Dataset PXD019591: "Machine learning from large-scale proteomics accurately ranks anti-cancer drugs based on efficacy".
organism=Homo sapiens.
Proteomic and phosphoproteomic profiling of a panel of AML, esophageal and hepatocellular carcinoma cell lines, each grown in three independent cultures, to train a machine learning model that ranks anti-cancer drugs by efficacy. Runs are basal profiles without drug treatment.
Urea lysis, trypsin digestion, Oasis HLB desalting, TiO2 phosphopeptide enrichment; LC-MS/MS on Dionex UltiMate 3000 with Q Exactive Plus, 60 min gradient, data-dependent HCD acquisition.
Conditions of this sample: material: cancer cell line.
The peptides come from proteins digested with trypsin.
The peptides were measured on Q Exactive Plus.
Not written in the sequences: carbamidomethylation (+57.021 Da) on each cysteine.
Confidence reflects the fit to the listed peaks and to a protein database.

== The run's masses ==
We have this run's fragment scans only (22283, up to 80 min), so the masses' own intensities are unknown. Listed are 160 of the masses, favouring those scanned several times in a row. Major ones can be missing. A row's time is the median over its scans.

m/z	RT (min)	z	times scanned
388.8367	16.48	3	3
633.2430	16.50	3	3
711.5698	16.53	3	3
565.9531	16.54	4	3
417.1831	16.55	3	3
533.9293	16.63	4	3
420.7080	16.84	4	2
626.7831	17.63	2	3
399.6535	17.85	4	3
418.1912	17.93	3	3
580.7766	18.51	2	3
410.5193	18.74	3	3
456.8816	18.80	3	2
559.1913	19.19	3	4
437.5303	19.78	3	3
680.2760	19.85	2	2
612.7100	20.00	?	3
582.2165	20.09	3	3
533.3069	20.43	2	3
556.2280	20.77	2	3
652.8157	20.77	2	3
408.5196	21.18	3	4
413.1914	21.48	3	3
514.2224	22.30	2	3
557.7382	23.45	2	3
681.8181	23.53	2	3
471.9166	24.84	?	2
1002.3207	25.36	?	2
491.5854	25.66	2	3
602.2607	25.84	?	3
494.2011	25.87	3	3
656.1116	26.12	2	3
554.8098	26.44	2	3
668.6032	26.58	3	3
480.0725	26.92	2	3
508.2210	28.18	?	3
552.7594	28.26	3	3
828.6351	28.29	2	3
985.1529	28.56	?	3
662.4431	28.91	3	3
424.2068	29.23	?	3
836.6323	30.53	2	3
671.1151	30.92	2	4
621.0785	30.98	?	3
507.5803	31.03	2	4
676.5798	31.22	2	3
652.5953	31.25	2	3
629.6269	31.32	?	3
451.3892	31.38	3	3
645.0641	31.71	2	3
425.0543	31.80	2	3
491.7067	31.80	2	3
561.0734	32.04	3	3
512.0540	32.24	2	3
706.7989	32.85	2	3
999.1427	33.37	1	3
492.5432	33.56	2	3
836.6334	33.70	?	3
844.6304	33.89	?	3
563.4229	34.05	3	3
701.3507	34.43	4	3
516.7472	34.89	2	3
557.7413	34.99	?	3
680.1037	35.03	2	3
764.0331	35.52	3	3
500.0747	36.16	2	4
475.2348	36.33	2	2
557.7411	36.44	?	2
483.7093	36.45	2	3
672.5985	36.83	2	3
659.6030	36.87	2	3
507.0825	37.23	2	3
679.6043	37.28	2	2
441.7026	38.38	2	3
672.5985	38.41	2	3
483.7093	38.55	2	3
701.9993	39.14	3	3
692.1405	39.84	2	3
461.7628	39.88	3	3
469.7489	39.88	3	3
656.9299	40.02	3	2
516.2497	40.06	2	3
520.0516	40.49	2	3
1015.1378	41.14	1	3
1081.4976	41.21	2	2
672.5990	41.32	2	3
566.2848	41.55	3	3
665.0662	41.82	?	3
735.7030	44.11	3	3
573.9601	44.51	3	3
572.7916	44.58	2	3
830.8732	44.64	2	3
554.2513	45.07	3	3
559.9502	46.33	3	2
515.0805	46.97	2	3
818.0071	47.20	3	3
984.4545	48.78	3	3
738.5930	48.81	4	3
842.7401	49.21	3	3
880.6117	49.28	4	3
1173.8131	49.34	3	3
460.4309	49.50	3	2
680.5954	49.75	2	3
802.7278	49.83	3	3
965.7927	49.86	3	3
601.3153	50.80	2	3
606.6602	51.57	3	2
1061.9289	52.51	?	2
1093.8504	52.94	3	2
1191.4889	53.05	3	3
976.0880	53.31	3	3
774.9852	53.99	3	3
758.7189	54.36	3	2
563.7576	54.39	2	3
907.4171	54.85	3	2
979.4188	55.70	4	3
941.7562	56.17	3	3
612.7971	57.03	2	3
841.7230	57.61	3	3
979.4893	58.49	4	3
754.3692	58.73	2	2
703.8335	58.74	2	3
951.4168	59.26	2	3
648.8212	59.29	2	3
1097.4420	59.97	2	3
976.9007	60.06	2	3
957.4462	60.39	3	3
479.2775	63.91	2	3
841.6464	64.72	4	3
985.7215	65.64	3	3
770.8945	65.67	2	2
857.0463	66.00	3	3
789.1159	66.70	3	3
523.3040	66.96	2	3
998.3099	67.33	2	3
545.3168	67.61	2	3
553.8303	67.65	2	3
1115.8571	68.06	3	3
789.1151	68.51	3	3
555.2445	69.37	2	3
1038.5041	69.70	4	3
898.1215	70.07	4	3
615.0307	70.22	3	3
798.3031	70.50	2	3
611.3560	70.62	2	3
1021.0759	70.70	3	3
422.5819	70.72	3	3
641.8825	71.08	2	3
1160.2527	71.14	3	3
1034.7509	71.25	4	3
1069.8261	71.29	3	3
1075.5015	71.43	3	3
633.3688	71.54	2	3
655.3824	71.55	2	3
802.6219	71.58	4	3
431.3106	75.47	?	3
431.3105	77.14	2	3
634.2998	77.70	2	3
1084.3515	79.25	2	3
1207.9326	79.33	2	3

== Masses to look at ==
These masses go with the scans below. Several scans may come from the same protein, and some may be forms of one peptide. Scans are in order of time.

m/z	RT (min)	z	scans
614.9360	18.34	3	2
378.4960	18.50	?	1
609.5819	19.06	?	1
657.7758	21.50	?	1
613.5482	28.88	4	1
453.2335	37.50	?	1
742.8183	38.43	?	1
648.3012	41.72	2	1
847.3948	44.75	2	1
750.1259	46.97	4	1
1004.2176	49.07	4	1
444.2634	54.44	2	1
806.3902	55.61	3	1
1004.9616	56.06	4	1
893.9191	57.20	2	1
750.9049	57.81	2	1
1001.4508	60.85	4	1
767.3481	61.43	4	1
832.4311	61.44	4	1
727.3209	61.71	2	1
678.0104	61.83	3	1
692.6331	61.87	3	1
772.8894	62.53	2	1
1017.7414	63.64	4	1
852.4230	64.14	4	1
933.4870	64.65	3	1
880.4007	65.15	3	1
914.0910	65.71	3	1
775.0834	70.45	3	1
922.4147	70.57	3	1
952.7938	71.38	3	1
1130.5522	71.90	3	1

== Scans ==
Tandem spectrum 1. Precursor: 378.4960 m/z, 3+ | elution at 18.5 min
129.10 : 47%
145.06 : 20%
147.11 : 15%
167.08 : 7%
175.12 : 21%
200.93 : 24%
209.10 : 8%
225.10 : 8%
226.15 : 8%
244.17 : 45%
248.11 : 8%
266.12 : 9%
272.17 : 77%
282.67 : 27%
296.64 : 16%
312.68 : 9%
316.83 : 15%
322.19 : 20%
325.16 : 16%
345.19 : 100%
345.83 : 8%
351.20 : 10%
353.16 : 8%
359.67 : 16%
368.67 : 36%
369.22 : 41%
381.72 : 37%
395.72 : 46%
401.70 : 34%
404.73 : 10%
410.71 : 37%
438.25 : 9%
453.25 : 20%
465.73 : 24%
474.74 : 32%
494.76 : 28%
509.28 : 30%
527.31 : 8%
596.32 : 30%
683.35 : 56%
Top candidate: SGAHSSAS[+79.9663]PPR - 98%
From: Negative elongation factor E (NELFE, P18615)
Peak assignments: 272.17 = y2 | 683.35 = y7-H3PO4 | 369.22 = y3 | 410.71 = y8-H3PO4++ | 474.74 = y10-H3PO4++ | 596.32 = y6-H3PO4 | 509.28 = y5-H3PO4 | 175.12 = y1 | 145.06 = b2 | 438.25 = y4-H3PO4 | 266.12 = GAH internal | 353.16 = b4 | 345.83 = p-H3PO4+++

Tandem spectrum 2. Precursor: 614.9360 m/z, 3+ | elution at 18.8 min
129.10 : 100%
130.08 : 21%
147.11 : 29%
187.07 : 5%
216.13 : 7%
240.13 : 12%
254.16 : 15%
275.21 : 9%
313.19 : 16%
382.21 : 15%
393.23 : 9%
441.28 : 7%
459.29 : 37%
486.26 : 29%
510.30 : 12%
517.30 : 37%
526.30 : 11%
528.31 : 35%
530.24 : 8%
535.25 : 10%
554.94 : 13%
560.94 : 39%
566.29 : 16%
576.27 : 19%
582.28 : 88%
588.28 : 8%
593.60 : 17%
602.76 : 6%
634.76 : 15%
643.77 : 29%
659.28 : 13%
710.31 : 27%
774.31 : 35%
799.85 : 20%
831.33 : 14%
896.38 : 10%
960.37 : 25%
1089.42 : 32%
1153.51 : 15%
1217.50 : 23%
Top candidate: RPM[+15.9949]EEDGEEKS[+79.9663]PSKK - 99%
From: Interleukin enhancer-binding factor 3 (ILF3, Q12906)
Peak assignments: 129.10 = y1-H2O | 582.28 = p-H3PO4+++ | 459.29 = y4 | 528.31 = y5-H3PO4 | 774.31 = b6 | 1089.42 = b9 | 486.26 = y9-H3PO4++ | 643.77 = b11-H3PO4++ | 147.11 = y1 | 710.31 = b6-CH4SO | 960.37 = b8 | 1217.50 = b10 | 130.08 = y1-NH3 | 799.85 = b14-H3PO4++ | 593.60 = p-CH4SO+++ | 313.19 = PSK internal | 1153.51 = b10-CH4SO | 254.16 = b2 | 831.33 = b7 | 659.28 = b5 | 896.38 = b8-CH4SO | 535.25 = y9++ | 275.21 = y2 | 393.23 = y7-H3PO4++ | 530.24 = b4 | 216.13 = SK internal | 441.28 = y4-H2O | 187.07 = GE internal

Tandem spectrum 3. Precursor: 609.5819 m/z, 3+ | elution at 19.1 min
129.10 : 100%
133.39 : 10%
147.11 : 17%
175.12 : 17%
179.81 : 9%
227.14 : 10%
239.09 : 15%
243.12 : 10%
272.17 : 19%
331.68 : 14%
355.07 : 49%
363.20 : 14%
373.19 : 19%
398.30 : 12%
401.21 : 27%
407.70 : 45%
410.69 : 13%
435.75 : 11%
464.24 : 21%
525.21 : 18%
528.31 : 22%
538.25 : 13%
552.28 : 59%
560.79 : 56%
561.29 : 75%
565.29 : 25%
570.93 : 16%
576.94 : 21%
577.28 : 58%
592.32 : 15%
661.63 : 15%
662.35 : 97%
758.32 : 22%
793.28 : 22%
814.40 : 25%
Top candidate: KRDSDAGSS[+79.9663]T[+79.9663]PTTSTR - 25%; alternatively KRDS[+79.9663]DAGSST[+79.9663]PTTSTR - 25%; alternatively KRDSDAGS[+79.9663]ST[+79.9663]PTTSTR - 20%; alternatively KRDS[+79.9663]DAGS[+79.9663]STPTTSTR - 5%
From: SWI/SNF-related matrix-associated actin-dependent regulator of chromatin subfamily A member 4 (SMARCA4, P51532), if the peptide is right
Peak assignments for the first candidate: 662.35 = y6 | 565.29 = y5 | 464.24 = y4 | 373.19 = y7-H3PO4++ | 175.12 = y1 | 331.68 = y6++ | 363.20 = y3

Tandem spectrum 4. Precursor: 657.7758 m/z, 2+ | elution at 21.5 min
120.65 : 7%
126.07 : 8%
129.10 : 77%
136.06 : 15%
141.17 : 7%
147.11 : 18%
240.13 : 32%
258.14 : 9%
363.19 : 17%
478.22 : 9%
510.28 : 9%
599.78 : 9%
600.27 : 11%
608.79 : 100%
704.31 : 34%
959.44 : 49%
Top candidate: KESVS[+79.9663]PEDSEK - 80%; alternatively KES[+79.9663]VSPEDSEK - 20%
From: Replication factor C subunit 1 (RFC1, P35251)
Peak assignments for the first candidate: 608.79 = p-H3PO4++ | 129.10 = y1-H2O | 959.44 = y9-H3PO4 | 704.31 = y6 | 240.13 = b2-H2O | 147.11 = y1 | 363.19 = y3 | 258.14 = b2 | 478.22 = y4

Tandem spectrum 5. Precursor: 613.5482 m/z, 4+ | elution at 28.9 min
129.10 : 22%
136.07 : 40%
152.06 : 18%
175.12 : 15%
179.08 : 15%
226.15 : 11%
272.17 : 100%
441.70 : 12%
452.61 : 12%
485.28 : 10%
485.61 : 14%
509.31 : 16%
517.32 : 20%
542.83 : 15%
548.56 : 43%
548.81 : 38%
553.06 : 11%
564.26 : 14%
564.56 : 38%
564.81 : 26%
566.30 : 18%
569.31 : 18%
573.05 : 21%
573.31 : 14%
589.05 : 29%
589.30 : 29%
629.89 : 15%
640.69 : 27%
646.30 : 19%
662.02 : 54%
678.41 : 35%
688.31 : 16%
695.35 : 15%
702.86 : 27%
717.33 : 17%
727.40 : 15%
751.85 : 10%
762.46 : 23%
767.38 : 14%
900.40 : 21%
Top candidate: RVGM[+15.9949]ADANS[+79.9663]PPKPLSKPRT[+79.9663]PR - 70%; alternatively RVGM[+15.9949]ADANS[+79.9663]PPKPLS[+79.9663]KPRTPR - 15%
From: DNA (cytosine-5)-methyltransferase 1 (DNMT1, P26358)
Peak assignments for the first candidate: 272.17 = y2 | 678.41 = y12-H3PO4++ | 589.30 = p-H3PO4++++ isotope | 589.05 = p-H3PO4++++ | 900.40 = b9-H3PO4 | 517.32 = y9-H3PO4++ | 646.30 = b6 | 566.30 = y9++ | 717.33 = b7 | 629.89 = y11-H3PO4++ | 175.12 = y1 | 727.40 = y12++ | 767.38 = b8-CH4SO | 485.61 = y12+++ isotope | 485.28 = y12+++

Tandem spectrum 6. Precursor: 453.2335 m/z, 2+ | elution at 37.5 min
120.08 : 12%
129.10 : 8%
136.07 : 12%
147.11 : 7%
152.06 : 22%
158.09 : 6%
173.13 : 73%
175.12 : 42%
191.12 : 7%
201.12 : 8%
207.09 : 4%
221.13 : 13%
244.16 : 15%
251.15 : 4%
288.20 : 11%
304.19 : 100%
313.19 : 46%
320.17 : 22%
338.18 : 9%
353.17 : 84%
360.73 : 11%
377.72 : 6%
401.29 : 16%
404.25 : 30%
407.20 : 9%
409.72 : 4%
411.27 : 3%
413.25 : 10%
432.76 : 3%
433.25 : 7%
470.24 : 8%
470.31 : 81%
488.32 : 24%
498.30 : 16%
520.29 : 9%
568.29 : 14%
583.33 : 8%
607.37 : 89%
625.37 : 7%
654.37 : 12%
Top candidate: SLHS[+79.9663]IIR - 98%
From: Tubulin--tyrosine ligase-like protein 12 (TTLL12, Q14166)
Peak assignments: 304.19 = y5-H3PO4++ | 607.37 = y5-H3PO4 | 353.17 = y5++ | 470.31 = y4-H3PO4 | 173.13 = a2 | 175.12 = y1 | 404.25 = p-H3PO4++ | 320.17 = b3-H2O | 401.29 = y3 | 568.29 = y4 | 360.73 = y6-H3PO4++ | 288.20 = y2 | 407.20 = b4-H3PO4 | 520.29 = b5-H3PO4 | 338.18 = b3 | 201.12 = b2 | 158.09 = y1-NH3 | 409.72 = y6++ | 251.15 = LH internal

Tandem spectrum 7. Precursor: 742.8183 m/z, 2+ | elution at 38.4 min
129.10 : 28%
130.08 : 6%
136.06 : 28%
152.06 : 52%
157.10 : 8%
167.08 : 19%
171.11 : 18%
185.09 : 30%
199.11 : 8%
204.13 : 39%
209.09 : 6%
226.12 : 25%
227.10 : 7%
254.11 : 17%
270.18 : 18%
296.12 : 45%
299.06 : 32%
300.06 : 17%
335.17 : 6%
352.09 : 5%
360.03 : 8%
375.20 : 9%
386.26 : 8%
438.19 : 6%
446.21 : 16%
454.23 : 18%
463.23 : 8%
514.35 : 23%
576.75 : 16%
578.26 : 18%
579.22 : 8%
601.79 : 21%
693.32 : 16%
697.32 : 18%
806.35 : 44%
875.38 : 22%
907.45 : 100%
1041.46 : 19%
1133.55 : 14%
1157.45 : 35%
Top candidate: SPS[+79.9663]PEPIYNSEGK - 90%
From: Isoform 5 of Splicing factor 1 (SF1, Q15637-5) (or a close relative)
Peak assignments: 907.45 = y8 | 204.13 = y2 | 185.09 = b2 | 129.10 = y1-H2O | 601.79 = y11-H3PO4++ | 454.23 = y8++ | 697.32 = y6 | 254.11 = b3-H3PO4 | 1133.55 = y10 | 157.10 = a2 | 130.08 = y1-NH3 | 352.09 = b3

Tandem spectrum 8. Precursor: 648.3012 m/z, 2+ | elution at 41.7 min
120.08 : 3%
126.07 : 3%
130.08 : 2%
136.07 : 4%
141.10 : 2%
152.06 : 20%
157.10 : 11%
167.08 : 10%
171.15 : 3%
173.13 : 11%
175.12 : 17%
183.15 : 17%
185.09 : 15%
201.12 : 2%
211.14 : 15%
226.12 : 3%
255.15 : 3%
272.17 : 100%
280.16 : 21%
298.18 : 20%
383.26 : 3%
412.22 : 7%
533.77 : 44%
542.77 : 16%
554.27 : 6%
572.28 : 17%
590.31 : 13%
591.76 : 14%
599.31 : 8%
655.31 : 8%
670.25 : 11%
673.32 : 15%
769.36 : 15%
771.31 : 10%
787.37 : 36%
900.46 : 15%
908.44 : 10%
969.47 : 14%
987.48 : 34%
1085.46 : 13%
Top candidate: LPSLNTGSSS[+79.9663]PR - 85%; alternatively LPSLNTGS[+79.9663]SSPR - 10%; alternatively LPSLNTGSS[+79.9663]SPR - 5%
From: TRAF-type zinc finger domain-containing protein 1 (TRAFD1, O14545)
Peak assignments for the first candidate: 272.17 = y2 | 787.37 = y8-H3PO4 | 987.48 = y10-H3PO4 | 280.16 = b3-H2O | 298.18 = b3 | 572.28 = y6-H3PO4 | 175.12 = y1 | 183.15 = a2 | 542.77 = y11-H3PO4++ | 185.09 = PS internal | 211.14 = b2 | 900.46 = y9-H3PO4 | 673.32 = y7-H3PO4 | 591.76 = y11++ | 1085.46 = y10 | 157.10 = PS-CO internal | 173.13 = SL-CO internal | 670.25 = y6 | 167.08 = PS-H2O internal | 771.31 = y7 | 599.31 = p-H3PO4++ | 412.22 = PSLN internal | 255.15 = y2-NH3 | 201.12 = SL internal

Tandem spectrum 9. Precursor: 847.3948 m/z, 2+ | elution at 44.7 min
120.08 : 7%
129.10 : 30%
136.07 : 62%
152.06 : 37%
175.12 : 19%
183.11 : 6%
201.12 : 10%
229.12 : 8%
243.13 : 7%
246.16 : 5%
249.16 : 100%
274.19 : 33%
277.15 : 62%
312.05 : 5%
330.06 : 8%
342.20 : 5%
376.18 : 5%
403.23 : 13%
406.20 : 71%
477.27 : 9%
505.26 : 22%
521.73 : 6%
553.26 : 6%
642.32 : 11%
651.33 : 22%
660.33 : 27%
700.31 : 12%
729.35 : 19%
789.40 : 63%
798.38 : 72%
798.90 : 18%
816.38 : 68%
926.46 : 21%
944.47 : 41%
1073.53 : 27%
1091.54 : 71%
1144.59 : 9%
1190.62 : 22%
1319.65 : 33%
Top candidate: YIEVFKSS[+79.9663]QEEVR - 90%; alternatively YIEVFKS[+79.9663]SQEEVR - 5%
From: Heterogeneous nuclear ribonucleoprotein F (HNRNPF, P52597)
Peak assignments for the first candidate: 249.16 = a2 | 406.20 = b3 | 1091.54 = y9-H3PO4 | 816.38 = y7-H3PO4 | 277.15 = b2 | 944.47 = y8-H3PO4 | 1319.65 = y11-H3PO4 | 274.19 = y2 | 660.33 = y5 | 505.26 = b4 | 1190.62 = y10-H3PO4 | 175.12 = y1 | 729.35 = y6-H3PO4 | 403.23 = y3 | 700.31 = y11-H2O++ | 642.32 = y5-H2O | 477.27 = a4 | 229.12 = EV internal | 243.13 = IE internal | 120.08 = immonium F | 521.73 = y8++ | 376.18 = EVF internal | 342.20 = IEV internal

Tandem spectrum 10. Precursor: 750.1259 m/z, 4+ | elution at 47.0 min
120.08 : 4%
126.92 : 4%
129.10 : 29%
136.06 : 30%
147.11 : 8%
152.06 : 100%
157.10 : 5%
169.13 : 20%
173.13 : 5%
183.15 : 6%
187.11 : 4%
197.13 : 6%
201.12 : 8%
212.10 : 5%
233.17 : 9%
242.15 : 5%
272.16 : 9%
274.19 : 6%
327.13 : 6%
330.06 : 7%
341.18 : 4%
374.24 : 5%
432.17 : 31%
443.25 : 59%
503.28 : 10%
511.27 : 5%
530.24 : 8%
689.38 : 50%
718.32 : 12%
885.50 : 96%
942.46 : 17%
Top candidate: VKEEHLDVASPDKASS[+79.9663]PELPVSVENIK - 30%; alternatively VKEEHLDVAS[+79.9663]PDKASSPELPVSVENIK - 20%; alternatively VKEEHLDVASPDKAS[+79.9663]SPELPVSVENIK - 10%
From: Lethal(3)malignant brain tumor-like protein 2 (L3MBTL2, Q969R5), if the peptide is right
Peak assignments for the first candidate: 885.50 = y8 | 443.25 = y8++ | 689.38 = y6 | 129.10 = y1-H2O | 169.13 = PV-CO internal | 503.28 = y4 | 147.11 = y1 | 197.13 = PV internal | 374.24 = y3 | 511.27 = b9++ | 341.18 = b9+++ | 187.11 = VS internal

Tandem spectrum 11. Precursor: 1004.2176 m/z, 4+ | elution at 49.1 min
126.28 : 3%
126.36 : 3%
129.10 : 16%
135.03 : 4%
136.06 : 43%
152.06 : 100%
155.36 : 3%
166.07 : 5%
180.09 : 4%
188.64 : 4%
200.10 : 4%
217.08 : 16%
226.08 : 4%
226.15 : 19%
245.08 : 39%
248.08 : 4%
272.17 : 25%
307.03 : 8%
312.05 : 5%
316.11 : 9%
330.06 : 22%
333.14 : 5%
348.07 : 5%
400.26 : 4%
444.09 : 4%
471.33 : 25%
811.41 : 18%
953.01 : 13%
Top candidate: DEAQNEGPATESEAPLKEDGLLPKPLS[+79.9663]SGGEEEEKPR - 30%; alternatively DEAQNEGPATESEAPLKEDGLLPKPLSS[+79.9663]GGEEEEKPR - 30%
From: Cell cycle and apoptosis regulator protein 2 (CCAR2, Q8N163), if the peptide is right
Peak assignments for the first candidate: 245.08 = b2 | 272.17 = y2 | 811.41 = y15-H3PO4++ | 217.08 = a2 | 953.01 = y18-H3PO4++ | 316.11 = b3 | 400.26 = y3

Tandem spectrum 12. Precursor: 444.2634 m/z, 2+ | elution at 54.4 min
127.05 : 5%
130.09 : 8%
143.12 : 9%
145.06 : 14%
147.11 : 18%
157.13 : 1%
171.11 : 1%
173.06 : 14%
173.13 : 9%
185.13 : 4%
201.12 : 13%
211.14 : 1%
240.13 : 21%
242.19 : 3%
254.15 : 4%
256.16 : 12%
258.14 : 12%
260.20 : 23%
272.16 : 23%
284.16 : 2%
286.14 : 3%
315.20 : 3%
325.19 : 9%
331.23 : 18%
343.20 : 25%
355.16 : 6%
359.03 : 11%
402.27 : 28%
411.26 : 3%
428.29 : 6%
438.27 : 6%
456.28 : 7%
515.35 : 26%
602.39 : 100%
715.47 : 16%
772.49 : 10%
Top candidate: GITALDGLK - 85%
From: APRG1 tumor suppressor candidate (APRG1, Q8IVJ8)
Peak assignments: 343.20 = b4 | 260.20 = y2 | 272.16 = b3 | 147.11 = y1 | 143.12 = a2 | 325.19 = b4-H2O | 130.09 = y1-NH3 | 456.28 = b5 | 428.29 = a5 | 438.27 = b5-H2O | 254.15 = b3-H2O | 315.20 = a4 | 242.19 = y2-H2O | 286.14 = LDG internal | 171.11 = b2

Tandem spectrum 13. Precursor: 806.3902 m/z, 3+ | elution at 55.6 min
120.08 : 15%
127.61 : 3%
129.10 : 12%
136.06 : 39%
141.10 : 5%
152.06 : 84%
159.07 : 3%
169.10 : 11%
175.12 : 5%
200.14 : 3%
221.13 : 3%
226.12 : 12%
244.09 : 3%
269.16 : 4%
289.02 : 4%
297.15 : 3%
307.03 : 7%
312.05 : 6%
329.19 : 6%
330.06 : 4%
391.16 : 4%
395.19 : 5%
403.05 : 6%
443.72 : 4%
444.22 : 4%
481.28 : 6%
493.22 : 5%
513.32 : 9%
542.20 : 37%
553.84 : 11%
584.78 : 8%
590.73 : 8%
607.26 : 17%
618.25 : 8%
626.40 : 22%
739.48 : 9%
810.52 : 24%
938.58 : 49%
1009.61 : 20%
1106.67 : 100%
Top candidate: FGGEPHHS[+79.9663]PGPMPAGAALLALGPR - 99%
From: Zinc finger protein 296 (ZNF296, Q8WUU4)
Peak assignments: 1106.67 = y12 | 938.58 = y10 | 542.20 = b10++ | 810.52 = y8 | 626.40 = y6 | 1009.61 = y11 | 607.26 = b6-H2O | 120.08 = immonium F | 226.12 = PAG internal | 169.10 = PA internal | 553.84 = y12++ | 513.32 = y5 | 739.48 = y7 | 590.73 = b11++ | 329.19 = y3 | 481.28 = PAGAAL internal | 141.10 = PA-CO internal | 493.22 = b10-H3PO4++ | 175.12 = y1 | 391.16 = b4 | 244.09 = GGE internal | 297.15 = PAGA internal

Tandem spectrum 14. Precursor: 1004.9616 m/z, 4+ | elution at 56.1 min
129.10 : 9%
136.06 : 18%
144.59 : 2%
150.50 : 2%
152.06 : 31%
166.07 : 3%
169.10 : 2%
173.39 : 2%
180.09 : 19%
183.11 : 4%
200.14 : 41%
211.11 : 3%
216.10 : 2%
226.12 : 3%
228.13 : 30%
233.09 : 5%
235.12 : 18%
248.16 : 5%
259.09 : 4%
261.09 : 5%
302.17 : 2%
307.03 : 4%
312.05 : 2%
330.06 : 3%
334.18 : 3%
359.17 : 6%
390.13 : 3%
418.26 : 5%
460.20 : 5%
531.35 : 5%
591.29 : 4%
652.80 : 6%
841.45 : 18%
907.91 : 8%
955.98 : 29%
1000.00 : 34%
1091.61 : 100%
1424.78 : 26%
Top candidate: NIMTQQKDS[+79.9663]FEMEEVQSTEGEAPHVPATYQLGLTK - 55%; alternatively NIMT[+79.9663]QQKDSFEMEEVQSTEGEAPHVPATYQLGLTK - 30%
From: Protein ITPRID2 (ITPRID2, P28290)
Peak assignments for the first candidate: 1091.61 = y10 | 200.14 = a2 | 1000.00 = y19++ | 228.13 = b2 | 1424.78 = y13 | 235.12 = PH internal | 841.45 = y16++ | 129.10 = y1-H2O | 359.17 = b3 | 652.80 = b11-H3PO4++ | 531.35 = y5 | 248.16 = y2 | 418.26 = y4 | 233.09 = MT internal | 261.09 = EM internal | 259.09 = EE internal | 334.18 = PHV internal | 390.13 = EME internal | 211.11 = b2-NH3 | 169.10 = AP internal | 216.10 = QS internal

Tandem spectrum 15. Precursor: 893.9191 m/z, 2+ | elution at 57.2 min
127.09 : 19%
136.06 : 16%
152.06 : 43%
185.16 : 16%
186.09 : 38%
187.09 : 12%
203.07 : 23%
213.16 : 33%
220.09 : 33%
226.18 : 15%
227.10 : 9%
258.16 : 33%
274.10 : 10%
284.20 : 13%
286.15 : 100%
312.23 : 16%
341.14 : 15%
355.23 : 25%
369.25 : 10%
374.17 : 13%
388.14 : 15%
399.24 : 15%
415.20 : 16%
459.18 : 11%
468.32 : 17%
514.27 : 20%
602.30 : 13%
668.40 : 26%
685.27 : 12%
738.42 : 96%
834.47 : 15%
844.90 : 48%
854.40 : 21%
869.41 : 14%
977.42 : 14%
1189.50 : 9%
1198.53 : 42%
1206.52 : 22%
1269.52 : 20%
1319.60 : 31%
Top candidate: VWLDPNETNEIANANS - 85%
From: Large ribosomal subunit protein eL19 (RPL19, P84098)
Peak assignments: 286.15 = b2 | 1198.53 = b10 | 258.16 = a2 | 220.09 = y2 | 203.07 = y2-NH3 | 854.40 = b7 | 514.27 = b4 | 415.20 = WLD internal | 341.14 = PNE internal | 388.14 = y4-NH3 | 399.24 = b3 | 685.27 = PNETNE internal | 459.18 = y5-NH3 | 274.10 = y3-NH3

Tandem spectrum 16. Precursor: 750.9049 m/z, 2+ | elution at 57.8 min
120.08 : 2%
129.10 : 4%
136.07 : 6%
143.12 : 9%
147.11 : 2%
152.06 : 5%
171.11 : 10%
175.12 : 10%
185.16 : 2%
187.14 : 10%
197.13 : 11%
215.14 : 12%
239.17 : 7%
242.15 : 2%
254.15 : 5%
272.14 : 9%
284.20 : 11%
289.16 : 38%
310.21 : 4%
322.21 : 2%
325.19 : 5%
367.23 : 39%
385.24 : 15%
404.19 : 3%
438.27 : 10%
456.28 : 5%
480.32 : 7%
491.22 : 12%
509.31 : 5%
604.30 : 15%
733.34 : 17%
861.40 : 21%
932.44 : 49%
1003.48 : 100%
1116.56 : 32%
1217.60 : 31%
Top candidate: GLITIAAQELSDNR - 99%
From: Copine-2 (CPNE2, Q96FN4)
Peak assignments: 1003.48 = y9 | 932.44 = y8 | 367.23 = b4-H2O | 289.16 = y2 | 1116.56 = y10 | 1217.60 = y11 | 861.40 = y7 | 733.34 = y6 | 604.30 = y5 | 385.24 = b4 | 491.22 = y4 | 215.14 = IT internal | 197.13 = IT-H2O internal | 284.20 = b3 | 175.12 = y1 | 171.11 = b2 | 187.14 = IT-CO internal | 143.12 = a2 | 480.32 = b5-H2O | 404.19 = y3

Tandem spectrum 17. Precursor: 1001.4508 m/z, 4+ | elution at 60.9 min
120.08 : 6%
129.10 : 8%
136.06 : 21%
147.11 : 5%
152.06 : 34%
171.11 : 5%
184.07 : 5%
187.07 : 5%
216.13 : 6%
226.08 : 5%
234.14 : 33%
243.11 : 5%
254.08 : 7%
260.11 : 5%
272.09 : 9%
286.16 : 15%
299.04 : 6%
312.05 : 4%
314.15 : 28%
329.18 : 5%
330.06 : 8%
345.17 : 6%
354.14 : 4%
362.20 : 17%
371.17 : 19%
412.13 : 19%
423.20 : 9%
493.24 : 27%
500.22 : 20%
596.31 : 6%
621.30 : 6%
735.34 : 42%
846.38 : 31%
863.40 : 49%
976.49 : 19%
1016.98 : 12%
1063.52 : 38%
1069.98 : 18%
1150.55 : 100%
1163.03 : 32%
Top candidate: S[+79.9663]MIGEPTNFVHTAHVGSGDLFSGMNSVSSIQNQMQSK - 85%
From: CDC42 small effector protein 2 (CDC42SE2, Q9NRR3)
Peak assignments: 1150.55 = y10 | 863.40 = y7 | 735.34 = y6 | 1063.52 = y9 | 234.14 = y2 | 846.38 = y7-NH3 | 314.15 = b3-H3PO4 | 493.24 = y4 | 500.22 = b5-H3PO4 | 976.49 = y8 | 371.17 = b4-H3PO4 | 412.13 = b3 | 362.20 = y3 | 1016.98 = b20-H3PO4++ | 423.20 = y7-H2O++ | 129.10 = y1-H2O | 299.04 = b2 | 120.08 = immonium F | 345.17 = y3-NH3 | 621.30 = y5 | 216.13 = y2-H2O | 243.11 = QN internal | 147.11 = y1 | 187.07 = GE internal | 171.11 = IG internal | 260.11 = QM internal | 329.18 = SIQ internal

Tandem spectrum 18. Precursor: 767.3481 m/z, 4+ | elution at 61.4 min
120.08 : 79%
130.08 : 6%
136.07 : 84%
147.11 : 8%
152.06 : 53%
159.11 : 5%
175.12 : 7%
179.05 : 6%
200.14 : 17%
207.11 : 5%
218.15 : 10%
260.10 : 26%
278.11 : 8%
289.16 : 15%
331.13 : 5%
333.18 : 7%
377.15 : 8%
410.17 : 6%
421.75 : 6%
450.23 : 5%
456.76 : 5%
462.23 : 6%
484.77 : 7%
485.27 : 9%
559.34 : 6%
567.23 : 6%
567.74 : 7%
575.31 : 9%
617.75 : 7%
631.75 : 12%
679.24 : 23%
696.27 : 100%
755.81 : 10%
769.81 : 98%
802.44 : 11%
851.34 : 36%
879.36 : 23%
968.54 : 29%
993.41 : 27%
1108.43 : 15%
Top candidate: NINDHHSEADEEFYLSVGS[+79.9663]PSVLLDAK - 80%; alternatively NINDHHSEADEEFYLSVGSPS[+79.9663]VLLDAK - 5%
From: Centromere protein C (CENPC, Q03188)
Peak assignments for the first candidate: 696.27 = b12++ | 769.81 = b13++ | 120.08 = immonium F | 851.34 = b14++ | 968.54 = y10-H3PO4 | 200.14 = a2 | 631.75 = b11++ | 218.15 = y2 | 485.27 = y10-H3PO4++ isotope | 147.11 = y1 | 484.77 = y10-H3PO4++ | 567.23 = b10++ | 421.75 = y8++ | 130.08 = y1-NH3 | 559.34 = y5

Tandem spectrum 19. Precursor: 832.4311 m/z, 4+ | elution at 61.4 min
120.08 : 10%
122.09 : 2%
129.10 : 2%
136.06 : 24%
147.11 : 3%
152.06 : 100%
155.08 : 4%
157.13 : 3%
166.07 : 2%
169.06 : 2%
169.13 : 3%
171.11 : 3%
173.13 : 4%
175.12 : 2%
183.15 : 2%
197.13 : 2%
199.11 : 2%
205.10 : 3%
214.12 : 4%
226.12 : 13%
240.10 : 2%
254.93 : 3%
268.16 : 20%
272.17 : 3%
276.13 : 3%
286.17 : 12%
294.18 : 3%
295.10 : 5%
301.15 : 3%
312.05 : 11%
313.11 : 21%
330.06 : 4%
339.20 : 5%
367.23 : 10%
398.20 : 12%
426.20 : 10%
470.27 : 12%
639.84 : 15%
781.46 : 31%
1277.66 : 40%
Top candidate: QGSGLFSNVLISGHGPGAHPQLPLT[+79.9663]PLTPTPR - 50%; alternatively QGSGLFSNVLIS[+79.9663]GHGPGAHPQLPLTPLTPTPR - 5%; alternatively QGSGLFS[+79.9663]NVLISGHGPGAHPQLPLTPLTPTPR - 5%
From: Transcriptional-regulating factor 1 (TRERF1, Q96PN7), if the peptide is right
Peak assignments for the first candidate: 781.46 = y7 | 313.11 = b4-NH3 | 226.12 = PGA internal | 470.27 = y4 | 120.08 = immonium F | 426.20 = b5-NH3 | 339.20 = PQL internal | 272.17 = y2 | 301.15 = SNV internal | 169.06 = b2-NH3 | 175.12 = y1

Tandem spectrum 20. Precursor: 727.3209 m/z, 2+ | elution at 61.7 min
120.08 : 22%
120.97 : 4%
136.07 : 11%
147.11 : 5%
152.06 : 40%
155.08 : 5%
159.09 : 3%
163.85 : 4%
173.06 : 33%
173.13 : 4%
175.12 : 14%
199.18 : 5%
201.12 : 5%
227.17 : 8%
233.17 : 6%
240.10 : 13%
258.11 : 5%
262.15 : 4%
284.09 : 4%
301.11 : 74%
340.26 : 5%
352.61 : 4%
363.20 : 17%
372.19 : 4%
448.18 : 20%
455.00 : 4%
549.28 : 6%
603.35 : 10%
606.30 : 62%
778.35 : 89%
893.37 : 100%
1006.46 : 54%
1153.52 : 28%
Top candidate: [+43.0058]-EQFLDGDGWTSR - 90%
From: Calreticulin (CALR, P27797)
Peak assignments: 893.37 = y8 | 778.35 = y7 | 301.11 = b2 | 606.30 = y5 | 1006.46 = y9 | 173.06 = b1 | 1153.52 = y10 | 120.08 = immonium F | 448.18 = b3 | 363.20 = y3 | 175.12 = y1 | 549.28 = y4 | 284.09 = b2-NH3 | 262.15 = y2 | 159.09 = immonium W

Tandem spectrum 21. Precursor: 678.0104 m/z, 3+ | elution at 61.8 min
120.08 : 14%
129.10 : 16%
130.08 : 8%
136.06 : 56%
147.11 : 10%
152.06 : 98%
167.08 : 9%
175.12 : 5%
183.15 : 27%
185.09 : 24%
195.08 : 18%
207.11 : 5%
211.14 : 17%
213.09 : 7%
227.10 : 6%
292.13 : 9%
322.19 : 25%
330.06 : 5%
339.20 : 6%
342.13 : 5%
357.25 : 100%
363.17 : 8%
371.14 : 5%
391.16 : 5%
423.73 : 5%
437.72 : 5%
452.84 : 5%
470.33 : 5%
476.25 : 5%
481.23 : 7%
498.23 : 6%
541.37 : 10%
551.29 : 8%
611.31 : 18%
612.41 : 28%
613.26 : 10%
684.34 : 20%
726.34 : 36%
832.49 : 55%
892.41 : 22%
Top candidate: DPEDRIPS[+79.9663]PLGYAAIPIK - 99%
From: Ribosomal RNA-processing protein 7 homolog A (RRP7A, Q9Y3A4)
Peak assignments: 357.25 = y3 | 832.49 = y8 | 726.34 = b6 | 612.41 = y6 | 183.15 = IP-CO internal | 185.09 = a2 | 892.41 = b8-H3PO4 | 195.08 = b2-H2O | 611.31 = PEDRI internal | 211.14 = IP internal | 129.10 = y1-H2O | 613.26 = b5 | 147.11 = y1 | 541.37 = y5 | 292.13 = GYA internal | 363.17 = GYAA internal | 130.08 = y1-NH3 | 213.09 = b2 | 498.23 = PEDR internal | 227.10 = PE internal | 470.33 = y4 | 342.13 = b3

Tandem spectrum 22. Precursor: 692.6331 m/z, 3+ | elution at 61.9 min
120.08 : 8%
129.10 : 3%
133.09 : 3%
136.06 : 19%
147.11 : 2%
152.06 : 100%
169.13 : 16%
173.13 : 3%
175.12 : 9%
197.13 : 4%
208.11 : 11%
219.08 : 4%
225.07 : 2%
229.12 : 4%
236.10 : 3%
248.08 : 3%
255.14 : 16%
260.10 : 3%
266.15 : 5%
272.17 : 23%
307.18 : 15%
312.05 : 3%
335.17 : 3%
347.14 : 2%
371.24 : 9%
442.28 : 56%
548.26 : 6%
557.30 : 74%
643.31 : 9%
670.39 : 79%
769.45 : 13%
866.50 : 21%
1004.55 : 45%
Top candidate: AGMSSNQS[+79.9663]ISS[+79.9663]PVLDAVPR - 30%; alternatively AGMSSNQSIS[+79.9663]S[+79.9663]PVLDAVPR - 25%; alternatively AGMSS[+79.9663]NQSISS[+79.9663]PVLDAVPR - 20%; alternatively AGMSS[+79.9663]NQSIS[+79.9663]SPVLDAVPR - 10%
From: Serine/arginine repetitive matrix protein 2 (SRRM2, Q9UQ35), if the peptide is right
Peak assignments for the first candidate: 670.39 = y6 | 557.30 = y5 | 442.28 = y4 | 272.17 = y2 | 866.50 = y8 | 169.13 = PV-CO internal | 255.14 = y2-NH3 | 769.45 = y7 | 371.24 = y3 | 175.12 = y1 | 197.13 = PV internal | 219.08 = MS internal | 229.12 = LD internal | 260.10 = b3 | 347.14 = b4

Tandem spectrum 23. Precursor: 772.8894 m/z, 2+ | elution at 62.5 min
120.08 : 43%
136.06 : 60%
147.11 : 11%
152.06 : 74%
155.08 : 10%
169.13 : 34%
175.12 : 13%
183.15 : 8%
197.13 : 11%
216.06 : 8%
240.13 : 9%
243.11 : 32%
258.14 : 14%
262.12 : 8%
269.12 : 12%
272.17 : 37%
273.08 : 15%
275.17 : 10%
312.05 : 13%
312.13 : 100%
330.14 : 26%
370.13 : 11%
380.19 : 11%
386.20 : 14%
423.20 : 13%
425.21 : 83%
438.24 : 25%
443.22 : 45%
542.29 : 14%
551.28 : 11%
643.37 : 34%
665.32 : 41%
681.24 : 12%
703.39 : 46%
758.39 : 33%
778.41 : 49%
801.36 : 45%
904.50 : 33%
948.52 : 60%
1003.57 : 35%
Top candidate: [+43.0058]-GDGPVQGIINFEQK - 85%
From: Superoxide dismutase [Cu-Zn] (SOD1, P00441)
Peak assignments: 948.52 = y8 | 778.41 = y6 | 120.08 = immonium F | 665.32 = y5 | 273.08 = b3 | 258.14 = y2-NH3 | 386.20 = y3-H2O | 370.13 = b4 | 147.11 = y1 | 551.28 = y4 | 275.17 = y2 | 216.06 = b2

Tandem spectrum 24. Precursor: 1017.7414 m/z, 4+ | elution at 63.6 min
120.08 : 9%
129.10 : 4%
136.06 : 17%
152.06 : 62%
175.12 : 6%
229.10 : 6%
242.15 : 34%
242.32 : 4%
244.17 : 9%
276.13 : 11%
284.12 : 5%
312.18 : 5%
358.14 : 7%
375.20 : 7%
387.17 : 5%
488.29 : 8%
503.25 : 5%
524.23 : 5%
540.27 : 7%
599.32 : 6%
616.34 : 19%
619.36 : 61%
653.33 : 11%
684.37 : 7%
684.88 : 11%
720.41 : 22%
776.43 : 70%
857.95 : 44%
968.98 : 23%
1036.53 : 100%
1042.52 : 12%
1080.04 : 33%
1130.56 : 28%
Top candidate: LQFQVPEGLCASS[+79.9663]PTLTSPMEYPSPVNSLHTPPLHR - 65%; alternatively LQFQVPEGLCAS[+79.9663]SPTLTSPMEYPSPVNSLHTPPLHR - 15%; alternatively LQFQVPEGLCASSPT[+79.9663]LTSPMEYPSPVNSLHTPPLHR - 5%
From: Protein-tyrosine kinase 2-beta (PTK2B, Q14289)
Peak assignments for the first candidate: 1036.53 = y18++ | 776.43 = y14++ | 619.36 = y5 | 857.95 = y15++ | 242.15 = b2 | 1080.04 = y19++ | 1130.56 = y20++ | 720.41 = y6 | 616.34 = b5 | 276.13 = QF internal | 684.88 = y12++ isotope | 120.08 = immonium F | 684.37 = y12++ | 358.14 = PME internal | 375.20 = FQV internal | 599.32 = b5-NH3 | 175.12 = y1 | 229.10 = PM internal | 312.18 = y2 | 284.12 = PEG internal

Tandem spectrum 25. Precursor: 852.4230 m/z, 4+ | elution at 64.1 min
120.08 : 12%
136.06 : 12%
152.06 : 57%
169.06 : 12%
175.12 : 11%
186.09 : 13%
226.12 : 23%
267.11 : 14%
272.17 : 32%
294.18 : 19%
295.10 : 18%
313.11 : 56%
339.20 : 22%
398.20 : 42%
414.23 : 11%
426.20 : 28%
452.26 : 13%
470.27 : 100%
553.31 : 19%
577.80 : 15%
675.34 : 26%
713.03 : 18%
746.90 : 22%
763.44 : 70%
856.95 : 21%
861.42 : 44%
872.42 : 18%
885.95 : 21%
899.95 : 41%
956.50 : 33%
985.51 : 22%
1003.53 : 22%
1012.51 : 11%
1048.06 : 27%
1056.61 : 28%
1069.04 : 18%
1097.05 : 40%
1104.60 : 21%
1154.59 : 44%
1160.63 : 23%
Top candidate: QGSGLFSNVLISGHGPGAHPQLPLT[+79.9663]PLT[+79.9663]PTPR - 85%
From: Transcriptional-regulating factor 1 (TRERF1, Q96PN7)
Peak assignments: 470.27 = y4 | 763.44 = y7-H3PO4 | 313.11 = b4-NH3 | 861.42 = y7 | 1154.59 = y10-H3PO4 | 1097.05 = y21-H3PO4++ | 956.50 = y18-H3PO4++ | 272.17 = y2 | 426.20 = b5-NH3 | 226.12 = PQ internal | 1003.53 = b10 | 985.51 = b10-H2O | 746.90 = y13-H3PO4++ | 339.20 = PQL internal | 553.31 = y5-H3PO4 | 295.10 = LT[+79.9663] internal | 872.42 = b9-H2O | 1069.04 = b22-H2O++ | 577.80 = y10-H3PO4++ | 186.09 = b2 | 452.26 = y4-H2O | 120.08 = immonium F | 169.06 = b2-NH3 | 1012.51 = b21-H2O++ | 414.23 = SNVL internal | 175.12 = y1

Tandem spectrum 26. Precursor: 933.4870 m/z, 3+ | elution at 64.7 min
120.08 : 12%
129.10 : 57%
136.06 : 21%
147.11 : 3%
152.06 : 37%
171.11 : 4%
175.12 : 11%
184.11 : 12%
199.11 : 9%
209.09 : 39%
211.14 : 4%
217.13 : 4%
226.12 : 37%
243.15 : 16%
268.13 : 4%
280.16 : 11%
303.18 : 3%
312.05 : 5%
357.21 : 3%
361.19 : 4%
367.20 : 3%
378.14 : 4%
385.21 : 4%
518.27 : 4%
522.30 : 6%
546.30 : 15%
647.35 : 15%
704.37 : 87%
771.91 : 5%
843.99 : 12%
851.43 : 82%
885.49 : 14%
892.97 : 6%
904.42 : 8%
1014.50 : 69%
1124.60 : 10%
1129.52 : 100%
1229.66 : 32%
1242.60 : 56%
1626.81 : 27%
Top candidate: NKPLSPIKLT[+79.9663]PTSVLDYFGTGSVQR - 55%; alternatively NKPLS[+79.9663]PIKLTPTSVLDYFGTGSVQR - 40%
From: Replication factor C subunit 1 (RFC1, P35251)
Peak assignments for the first candidate: 1129.52 = y10 | 704.37 = y7 | 851.43 = y8 | 1014.50 = y9 | 1242.60 = y11 | 226.12 = b2-NH3 | 1229.66 = y23-H3PO4++ | 1626.81 = y15 | 243.15 = b2 | 647.35 = y6 | 546.30 = y5 | 120.08 = immonium F | 843.99 = b16-H3PO4++ | 175.12 = y1 | 1124.60 = y21-H3PO4++ | 199.11 = PT internal | 904.42 = y16++ | 892.97 = b16++ | 522.30 = b5-H2O | 171.11 = PT-CO internal | 385.21 = PTSV internal | 211.14 = PL internal | 303.18 = y2

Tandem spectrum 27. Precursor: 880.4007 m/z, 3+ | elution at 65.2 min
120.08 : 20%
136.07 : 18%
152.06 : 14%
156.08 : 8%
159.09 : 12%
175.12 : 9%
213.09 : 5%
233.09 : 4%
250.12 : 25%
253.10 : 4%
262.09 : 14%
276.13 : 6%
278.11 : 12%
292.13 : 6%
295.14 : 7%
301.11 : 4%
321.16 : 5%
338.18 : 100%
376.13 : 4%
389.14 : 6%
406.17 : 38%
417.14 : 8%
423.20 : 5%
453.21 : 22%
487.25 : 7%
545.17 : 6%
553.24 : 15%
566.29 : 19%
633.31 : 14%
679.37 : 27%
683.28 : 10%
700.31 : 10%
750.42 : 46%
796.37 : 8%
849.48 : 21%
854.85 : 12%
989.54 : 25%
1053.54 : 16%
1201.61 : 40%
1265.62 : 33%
Top candidate: NYQFFIGENM[+15.9949]NPDGM[+15.9949]VALLDYR - 99%
From: Translationally-controlled tumor protein (TPT1, P13693)
Peak assignments: 338.18 = y2 | 750.42 = y6 | 1201.61 = y11-CH4SO | 406.17 = b3 | 1265.62 = y11 | 679.37 = y5 | 250.12 = a2 | 989.54 = y9-CH4SO | 453.21 = y3 | 849.48 = y7 | 120.08 = immonium F | 566.29 = y4 | 136.07 = immonium Y | 1053.54 = y9 | 553.24 = b4 | 633.31 = y11++ | 262.09 = NM[+15.9949] internal | 278.11 = b2 | 700.31 = b5 | 683.28 = b5-NH3 | 175.12 = y1 | 796.37 = b6-NH3 | 295.14 = FF internal | 276.13 = QF internal | 292.13 = YQ internal | 389.14 = b3-NH3 | 423.20 = QFF internal | 321.16 = y2-NH3 | 213.09 = PD internal | 301.11 = GEN internal | 376.13 = NM[+15.9949]N internal

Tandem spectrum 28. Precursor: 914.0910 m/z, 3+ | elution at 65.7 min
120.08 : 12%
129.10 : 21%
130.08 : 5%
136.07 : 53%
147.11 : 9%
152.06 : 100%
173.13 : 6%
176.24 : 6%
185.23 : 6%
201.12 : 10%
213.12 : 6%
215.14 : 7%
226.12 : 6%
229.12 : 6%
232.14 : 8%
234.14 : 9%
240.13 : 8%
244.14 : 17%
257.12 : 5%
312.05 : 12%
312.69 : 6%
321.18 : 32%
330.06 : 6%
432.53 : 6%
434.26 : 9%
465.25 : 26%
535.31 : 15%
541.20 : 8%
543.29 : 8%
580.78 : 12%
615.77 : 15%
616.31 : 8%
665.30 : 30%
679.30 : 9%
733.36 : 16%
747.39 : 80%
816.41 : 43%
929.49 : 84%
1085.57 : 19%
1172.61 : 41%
Top candidate: IDYQGRPS[+79.9663]GGFVISGVLS[+79.9663]PDTISSK - 99%
From: Centromere protein C (CENPC, Q03188)
Peak assignments: 929.49 = y9-H3PO4 | 747.39 = y7 | 816.41 = y8-H3PO4 | 1172.61 = y12-H3PO4 | 321.18 = y3 | 465.25 = y9-H3PO4++ | 129.10 = y1-H2O | 1085.57 = y11-H3PO4 | 733.36 = b6 | 535.31 = y5 | 120.08 = immonium F | 580.78 = b11-H3PO4++ | 201.12 = a2 | 147.11 = y1 | 434.26 = y4 | 679.30 = b12++ | 234.14 = y2 | 543.29 = y11-H3PO4++ | 229.12 = b2 | 130.08 = y1-NH3

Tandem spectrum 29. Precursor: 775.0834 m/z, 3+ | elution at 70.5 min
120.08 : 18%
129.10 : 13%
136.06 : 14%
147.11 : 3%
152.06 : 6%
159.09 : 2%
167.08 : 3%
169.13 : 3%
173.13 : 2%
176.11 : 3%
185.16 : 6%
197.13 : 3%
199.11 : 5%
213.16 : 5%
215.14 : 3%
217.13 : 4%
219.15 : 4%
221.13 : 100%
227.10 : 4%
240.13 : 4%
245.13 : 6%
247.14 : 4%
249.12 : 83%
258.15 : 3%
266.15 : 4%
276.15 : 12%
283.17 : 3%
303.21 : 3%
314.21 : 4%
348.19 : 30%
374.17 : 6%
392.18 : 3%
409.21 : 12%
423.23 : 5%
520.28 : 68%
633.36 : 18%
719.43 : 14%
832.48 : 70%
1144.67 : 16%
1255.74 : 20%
Top candidate: TFVLTPELS[+79.9663]PGKLQVLPFEK - 99%
From: Mdm2-binding protein (MTBP, Q96DY7)
Peak assignments: 221.13 = a2 | 249.12 = b2 | 832.48 = y15-H3PO4++ | 520.28 = y4 | 348.19 = b3 | 1255.74 = y11 | 120.08 = immonium F | 633.36 = y5 | 719.43 = y13-H3PO4++ | 129.10 = y1-H2O | 276.15 = y2 | 374.17 = PFE internal | 185.16 = VL-CO internal | 245.13 = PF internal | 213.16 = VL internal | 199.11 = TP internal | 423.23 = y3 | 217.13 = PF-CO internal | 227.10 = PE internal | 314.21 = VLT internal | 247.14 = FV internal | 219.15 = FV-CO internal | 258.15 = y2-H2O | 197.13 = LT-H2O internal | 215.14 = LT internal | 147.11 = y1

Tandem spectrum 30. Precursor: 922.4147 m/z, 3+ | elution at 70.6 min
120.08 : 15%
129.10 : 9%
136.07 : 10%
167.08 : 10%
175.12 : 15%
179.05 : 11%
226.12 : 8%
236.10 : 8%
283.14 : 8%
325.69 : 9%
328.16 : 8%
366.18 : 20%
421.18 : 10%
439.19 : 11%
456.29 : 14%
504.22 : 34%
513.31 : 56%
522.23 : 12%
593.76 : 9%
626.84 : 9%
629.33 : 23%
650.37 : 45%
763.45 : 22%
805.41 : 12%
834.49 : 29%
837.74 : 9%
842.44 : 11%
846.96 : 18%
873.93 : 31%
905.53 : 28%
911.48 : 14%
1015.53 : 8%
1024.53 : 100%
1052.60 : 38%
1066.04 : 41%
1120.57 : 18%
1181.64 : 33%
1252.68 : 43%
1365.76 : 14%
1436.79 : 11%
Top candidate: SS[+79.9663]PGQT[+79.9663]PEEGAQALAEFAALHGPALR - 90%; alternatively S[+79.9663]SPGQT[+79.9663]PEEGAQALAEFAALHGPALR - 5%
From: Tubulin--tyrosine ligase-like protein 12 (TTLL12, Q14166)
Peak assignments for the first candidate: 1024.53 = y20++ | 513.31 = y5 | 650.37 = y6 | 1252.68 = y12 | 1066.04 = y21-H3PO4++ | 1052.60 = y10 | 1181.64 = y11 | 834.49 = y8 | 905.53 = y9 | 763.45 = y7 | 846.96 = y17++ | 175.12 = y1 | 120.08 = immonium F | 911.48 = y18++ | 1365.76 = y13 | 456.29 = y4 | 439.19 = b5-H3PO4 | 1436.79 = y14 | 325.69 = y6++ | 837.74 = y24+++ | 626.84 = y12++ | 1015.53 = y20-H2O++ | 328.16 = GAQA internal | 283.14 = PGQ internal | 226.12 = GPA internal

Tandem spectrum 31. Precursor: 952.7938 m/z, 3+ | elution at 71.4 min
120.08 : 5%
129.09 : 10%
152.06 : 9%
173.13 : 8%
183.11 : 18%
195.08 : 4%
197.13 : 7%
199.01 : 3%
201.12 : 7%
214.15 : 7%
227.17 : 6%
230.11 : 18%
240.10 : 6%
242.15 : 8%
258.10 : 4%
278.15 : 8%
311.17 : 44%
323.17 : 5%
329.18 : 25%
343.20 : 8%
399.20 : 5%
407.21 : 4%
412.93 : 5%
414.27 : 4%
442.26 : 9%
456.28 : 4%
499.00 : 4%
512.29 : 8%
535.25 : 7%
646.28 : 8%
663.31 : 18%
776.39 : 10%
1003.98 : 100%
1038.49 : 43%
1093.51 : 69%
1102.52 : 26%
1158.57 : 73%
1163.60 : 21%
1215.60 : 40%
Top candidate: VTQILQS[+79.9663]PAFREDLECLIQEQMK - 90%
From: Gamma-adducin (ADD3, Q9UEY8)
Peak assignments: 1003.98 = y16++ | 311.17 = b3-H2O | 1038.49 = y17-H3PO4++ | 1215.60 = y20-H3PO4++ | 1102.52 = y18-H3PO4++ | 329.18 = b3 | 663.31 = y5 | 183.11 = b2-H2O | 230.11 = TQ internal | 776.39 = y6 | 442.26 = b4 | 173.13 = a2 | 242.15 = QI internal | 343.20 = TQI internal | 646.28 = y5-NH3 | 278.15 = y2 | 535.25 = y4 | 201.12 = b2 | 214.15 = QI-CO internal | 227.17 = IL internal | 120.08 = immonium F | 414.27 = a4 | 456.28 = TQIL internal

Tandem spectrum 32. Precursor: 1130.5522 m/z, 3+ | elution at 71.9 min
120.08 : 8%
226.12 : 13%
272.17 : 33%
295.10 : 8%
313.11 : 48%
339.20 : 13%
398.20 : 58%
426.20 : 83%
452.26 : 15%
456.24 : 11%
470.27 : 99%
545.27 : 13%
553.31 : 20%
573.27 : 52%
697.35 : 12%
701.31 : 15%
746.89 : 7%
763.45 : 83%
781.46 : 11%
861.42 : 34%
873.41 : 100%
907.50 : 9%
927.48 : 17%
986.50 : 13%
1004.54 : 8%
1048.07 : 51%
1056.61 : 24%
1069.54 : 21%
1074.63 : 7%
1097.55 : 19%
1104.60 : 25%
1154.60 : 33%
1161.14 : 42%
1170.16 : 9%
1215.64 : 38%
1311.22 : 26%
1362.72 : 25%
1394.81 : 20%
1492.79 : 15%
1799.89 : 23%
Relative to scan 25, the neutral mass is about 17.03 Da lighter. Shared peaks include scan 25's y2, y4 and y7. Shifted by that mass: that scan's b10 to 986.50.
Top candidate: [-17.0265]-QGSGLFSNVLISGHGPGAHPQLPLT[+79.9663]PLT[+79.9663]PTPR - 85%
From: Transcriptional-regulating factor 1 (TRERF1, Q96PN7)
Peak assignments: 873.41 = b9 | 470.27 = y4 | 763.45 = y7-H3PO4 | 426.20 = b5 | 398.20 = a5 | 573.27 = b6 | 313.11 = b4 | 861.42 = y7 | 1154.60 = y10-H3PO4 | 272.17 = y2 | 1799.89 = b19 | 1069.54 = b22++ | 553.31 = y5-H3PO4 | 452.26 = y4-H2O | 1492.79 = y13-H3PO4 | 986.50 = b10 | 339.20 = PQL internal | 226.12 = PQ internal | 545.27 = a6 | 295.10 = b4-H2O | 120.08 = immonium F | 746.89 = y13-H3PO4++

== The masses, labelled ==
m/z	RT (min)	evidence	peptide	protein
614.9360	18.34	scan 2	RPM[+15.9949]EEDGEEKS[+79.9663]PSKK	ILF3
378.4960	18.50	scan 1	SGAHSSAS[+79.9663]PPR	NELFE
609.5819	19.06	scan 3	KRDSDAGSS[+79.9663]T[+79.9663]PTTSTR (only a guess)	SMARCA4, if the peptide is right
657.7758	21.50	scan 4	KESVS[+79.9663]PEDSEK (site uncertain)	RFC1
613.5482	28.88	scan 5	RVGM[+15.9949]ADANS[+79.9663]PPKPLSKPRT[+79.9663]PR (site uncertain)	DNMT1
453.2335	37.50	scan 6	SLHS[+79.9663]IIR	TTLL12
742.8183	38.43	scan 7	SPS[+79.9663]PEPIYNSEGK	SF1 (or a close relative)
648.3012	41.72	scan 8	LPSLNTGSSS[+79.9663]PR (site uncertain)	TRAFD1
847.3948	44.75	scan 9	YIEVFKSS[+79.9663]QEEVR (site uncertain)	HNRNPF
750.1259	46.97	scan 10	VKEEHLDVASPDKASS[+79.9663]PELPVSVENIK (only a guess)	L3MBTL2, if the peptide is right
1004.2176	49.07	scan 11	DEAQNEGPATESEAPLKEDGLLPKPLS[+79.9663]SGGEEEEKPR (only a guess)	CCAR2, if the peptide is right
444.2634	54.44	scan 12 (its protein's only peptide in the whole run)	GITALDGLK	APRG1 (rests on one peptide)
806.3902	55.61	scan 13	FGGEPHHS[+79.9663]PGPMPAGAALLALGPR	ZNF296
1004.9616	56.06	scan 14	NIMTQQKDS[+79.9663]FEMEEVQSTEGEAPHVPATYQLGLTK (site uncertain)	ITPRID2
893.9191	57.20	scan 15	VWLDPNETNEIANANS	RPL19
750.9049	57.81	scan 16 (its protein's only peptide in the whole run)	GLITIAAQELSDNR	CPNE2 (rests on one peptide)
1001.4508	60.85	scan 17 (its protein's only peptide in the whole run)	S[+79.9663]MIGEPTNFVHTAHVGSGDLFSGMNSVSSIQNQMQSK	CDC42SE2 (rests on one peptide)
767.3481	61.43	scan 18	NINDHHSEADEEFYLSVGS[+79.9663]PSVLLDAK (site uncertain)	CENPC
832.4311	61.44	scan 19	QGSGLFSNVLISGHGPGAHPQLPLT[+79.9663]PLTPTPR (only a guess)	TRERF1, if the peptide is right
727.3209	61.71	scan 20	[+43.0058]-EQFLDGDGWTSR	CALR
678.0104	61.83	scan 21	DPEDRIPS[+79.9663]PLGYAAIPIK	RRP7A
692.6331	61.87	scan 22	AGMSSNQS[+79.9663]ISS[+79.9663]PVLDAVPR (only a guess)	SRRM2, if the peptide is right
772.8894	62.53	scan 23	[+43.0058]-GDGPVQGIINFEQK	SOD1
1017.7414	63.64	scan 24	LQFQVPEGLCASS[+79.9663]PTLTSPMEYPSPVNSLHTPPLHR (site uncertain)	PTK2B
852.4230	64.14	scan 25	QGSGLFSNVLISGHGPGAHPQLPLT[+79.9663]PLT[+79.9663]PTPR	TRERF1
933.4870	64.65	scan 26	NKPLSPIKLT[+79.9663]PTSVLDYFGTGSVQR (site uncertain)	RFC1
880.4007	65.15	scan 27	NYQFFIGENM[+15.9949]NPDGM[+15.9949]VALLDYR	TPT1
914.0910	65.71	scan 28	IDYQGRPS[+79.9663]GGFVISGVLS[+79.9663]PDTISSK	CENPC
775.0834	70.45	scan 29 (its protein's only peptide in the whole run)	TFVLTPELS[+79.9663]PGKLQVLPFEK	MTBP (rests on one peptide)
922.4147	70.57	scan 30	SS[+79.9663]PGQT[+79.9663]PEEGAQALAEFAALHGPALR (site uncertain)	TTLL12
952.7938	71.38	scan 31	VTQILQS[+79.9663]PAFREDLECLIQEQMK	ADD3
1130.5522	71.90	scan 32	[-17.0265]-QGSGLFSNVLISGHGPGAHPQLPLT[+79.9663]PLT[+79.9663]PTPR	TRERF1

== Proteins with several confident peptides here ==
- Scans 4 and 26: 2 peptides of Replication factor C subunit 1 (RFC1, P35251). These scans cover residues 152-176 and 364-374 of its 1148 residues.
- Scans 6 and 30: 2 peptides of Tubulin--tyrosine ligase-like protein 12 (TTLL12, Q14166). These scans cover residues 15-40 and 434-440 of its 644 residues.
- Scans 18 and 28: 2 peptides of Centromere protein C (CENPC, Q03188). These scans cover residues 140-166 and 756-780 of its 943 residues.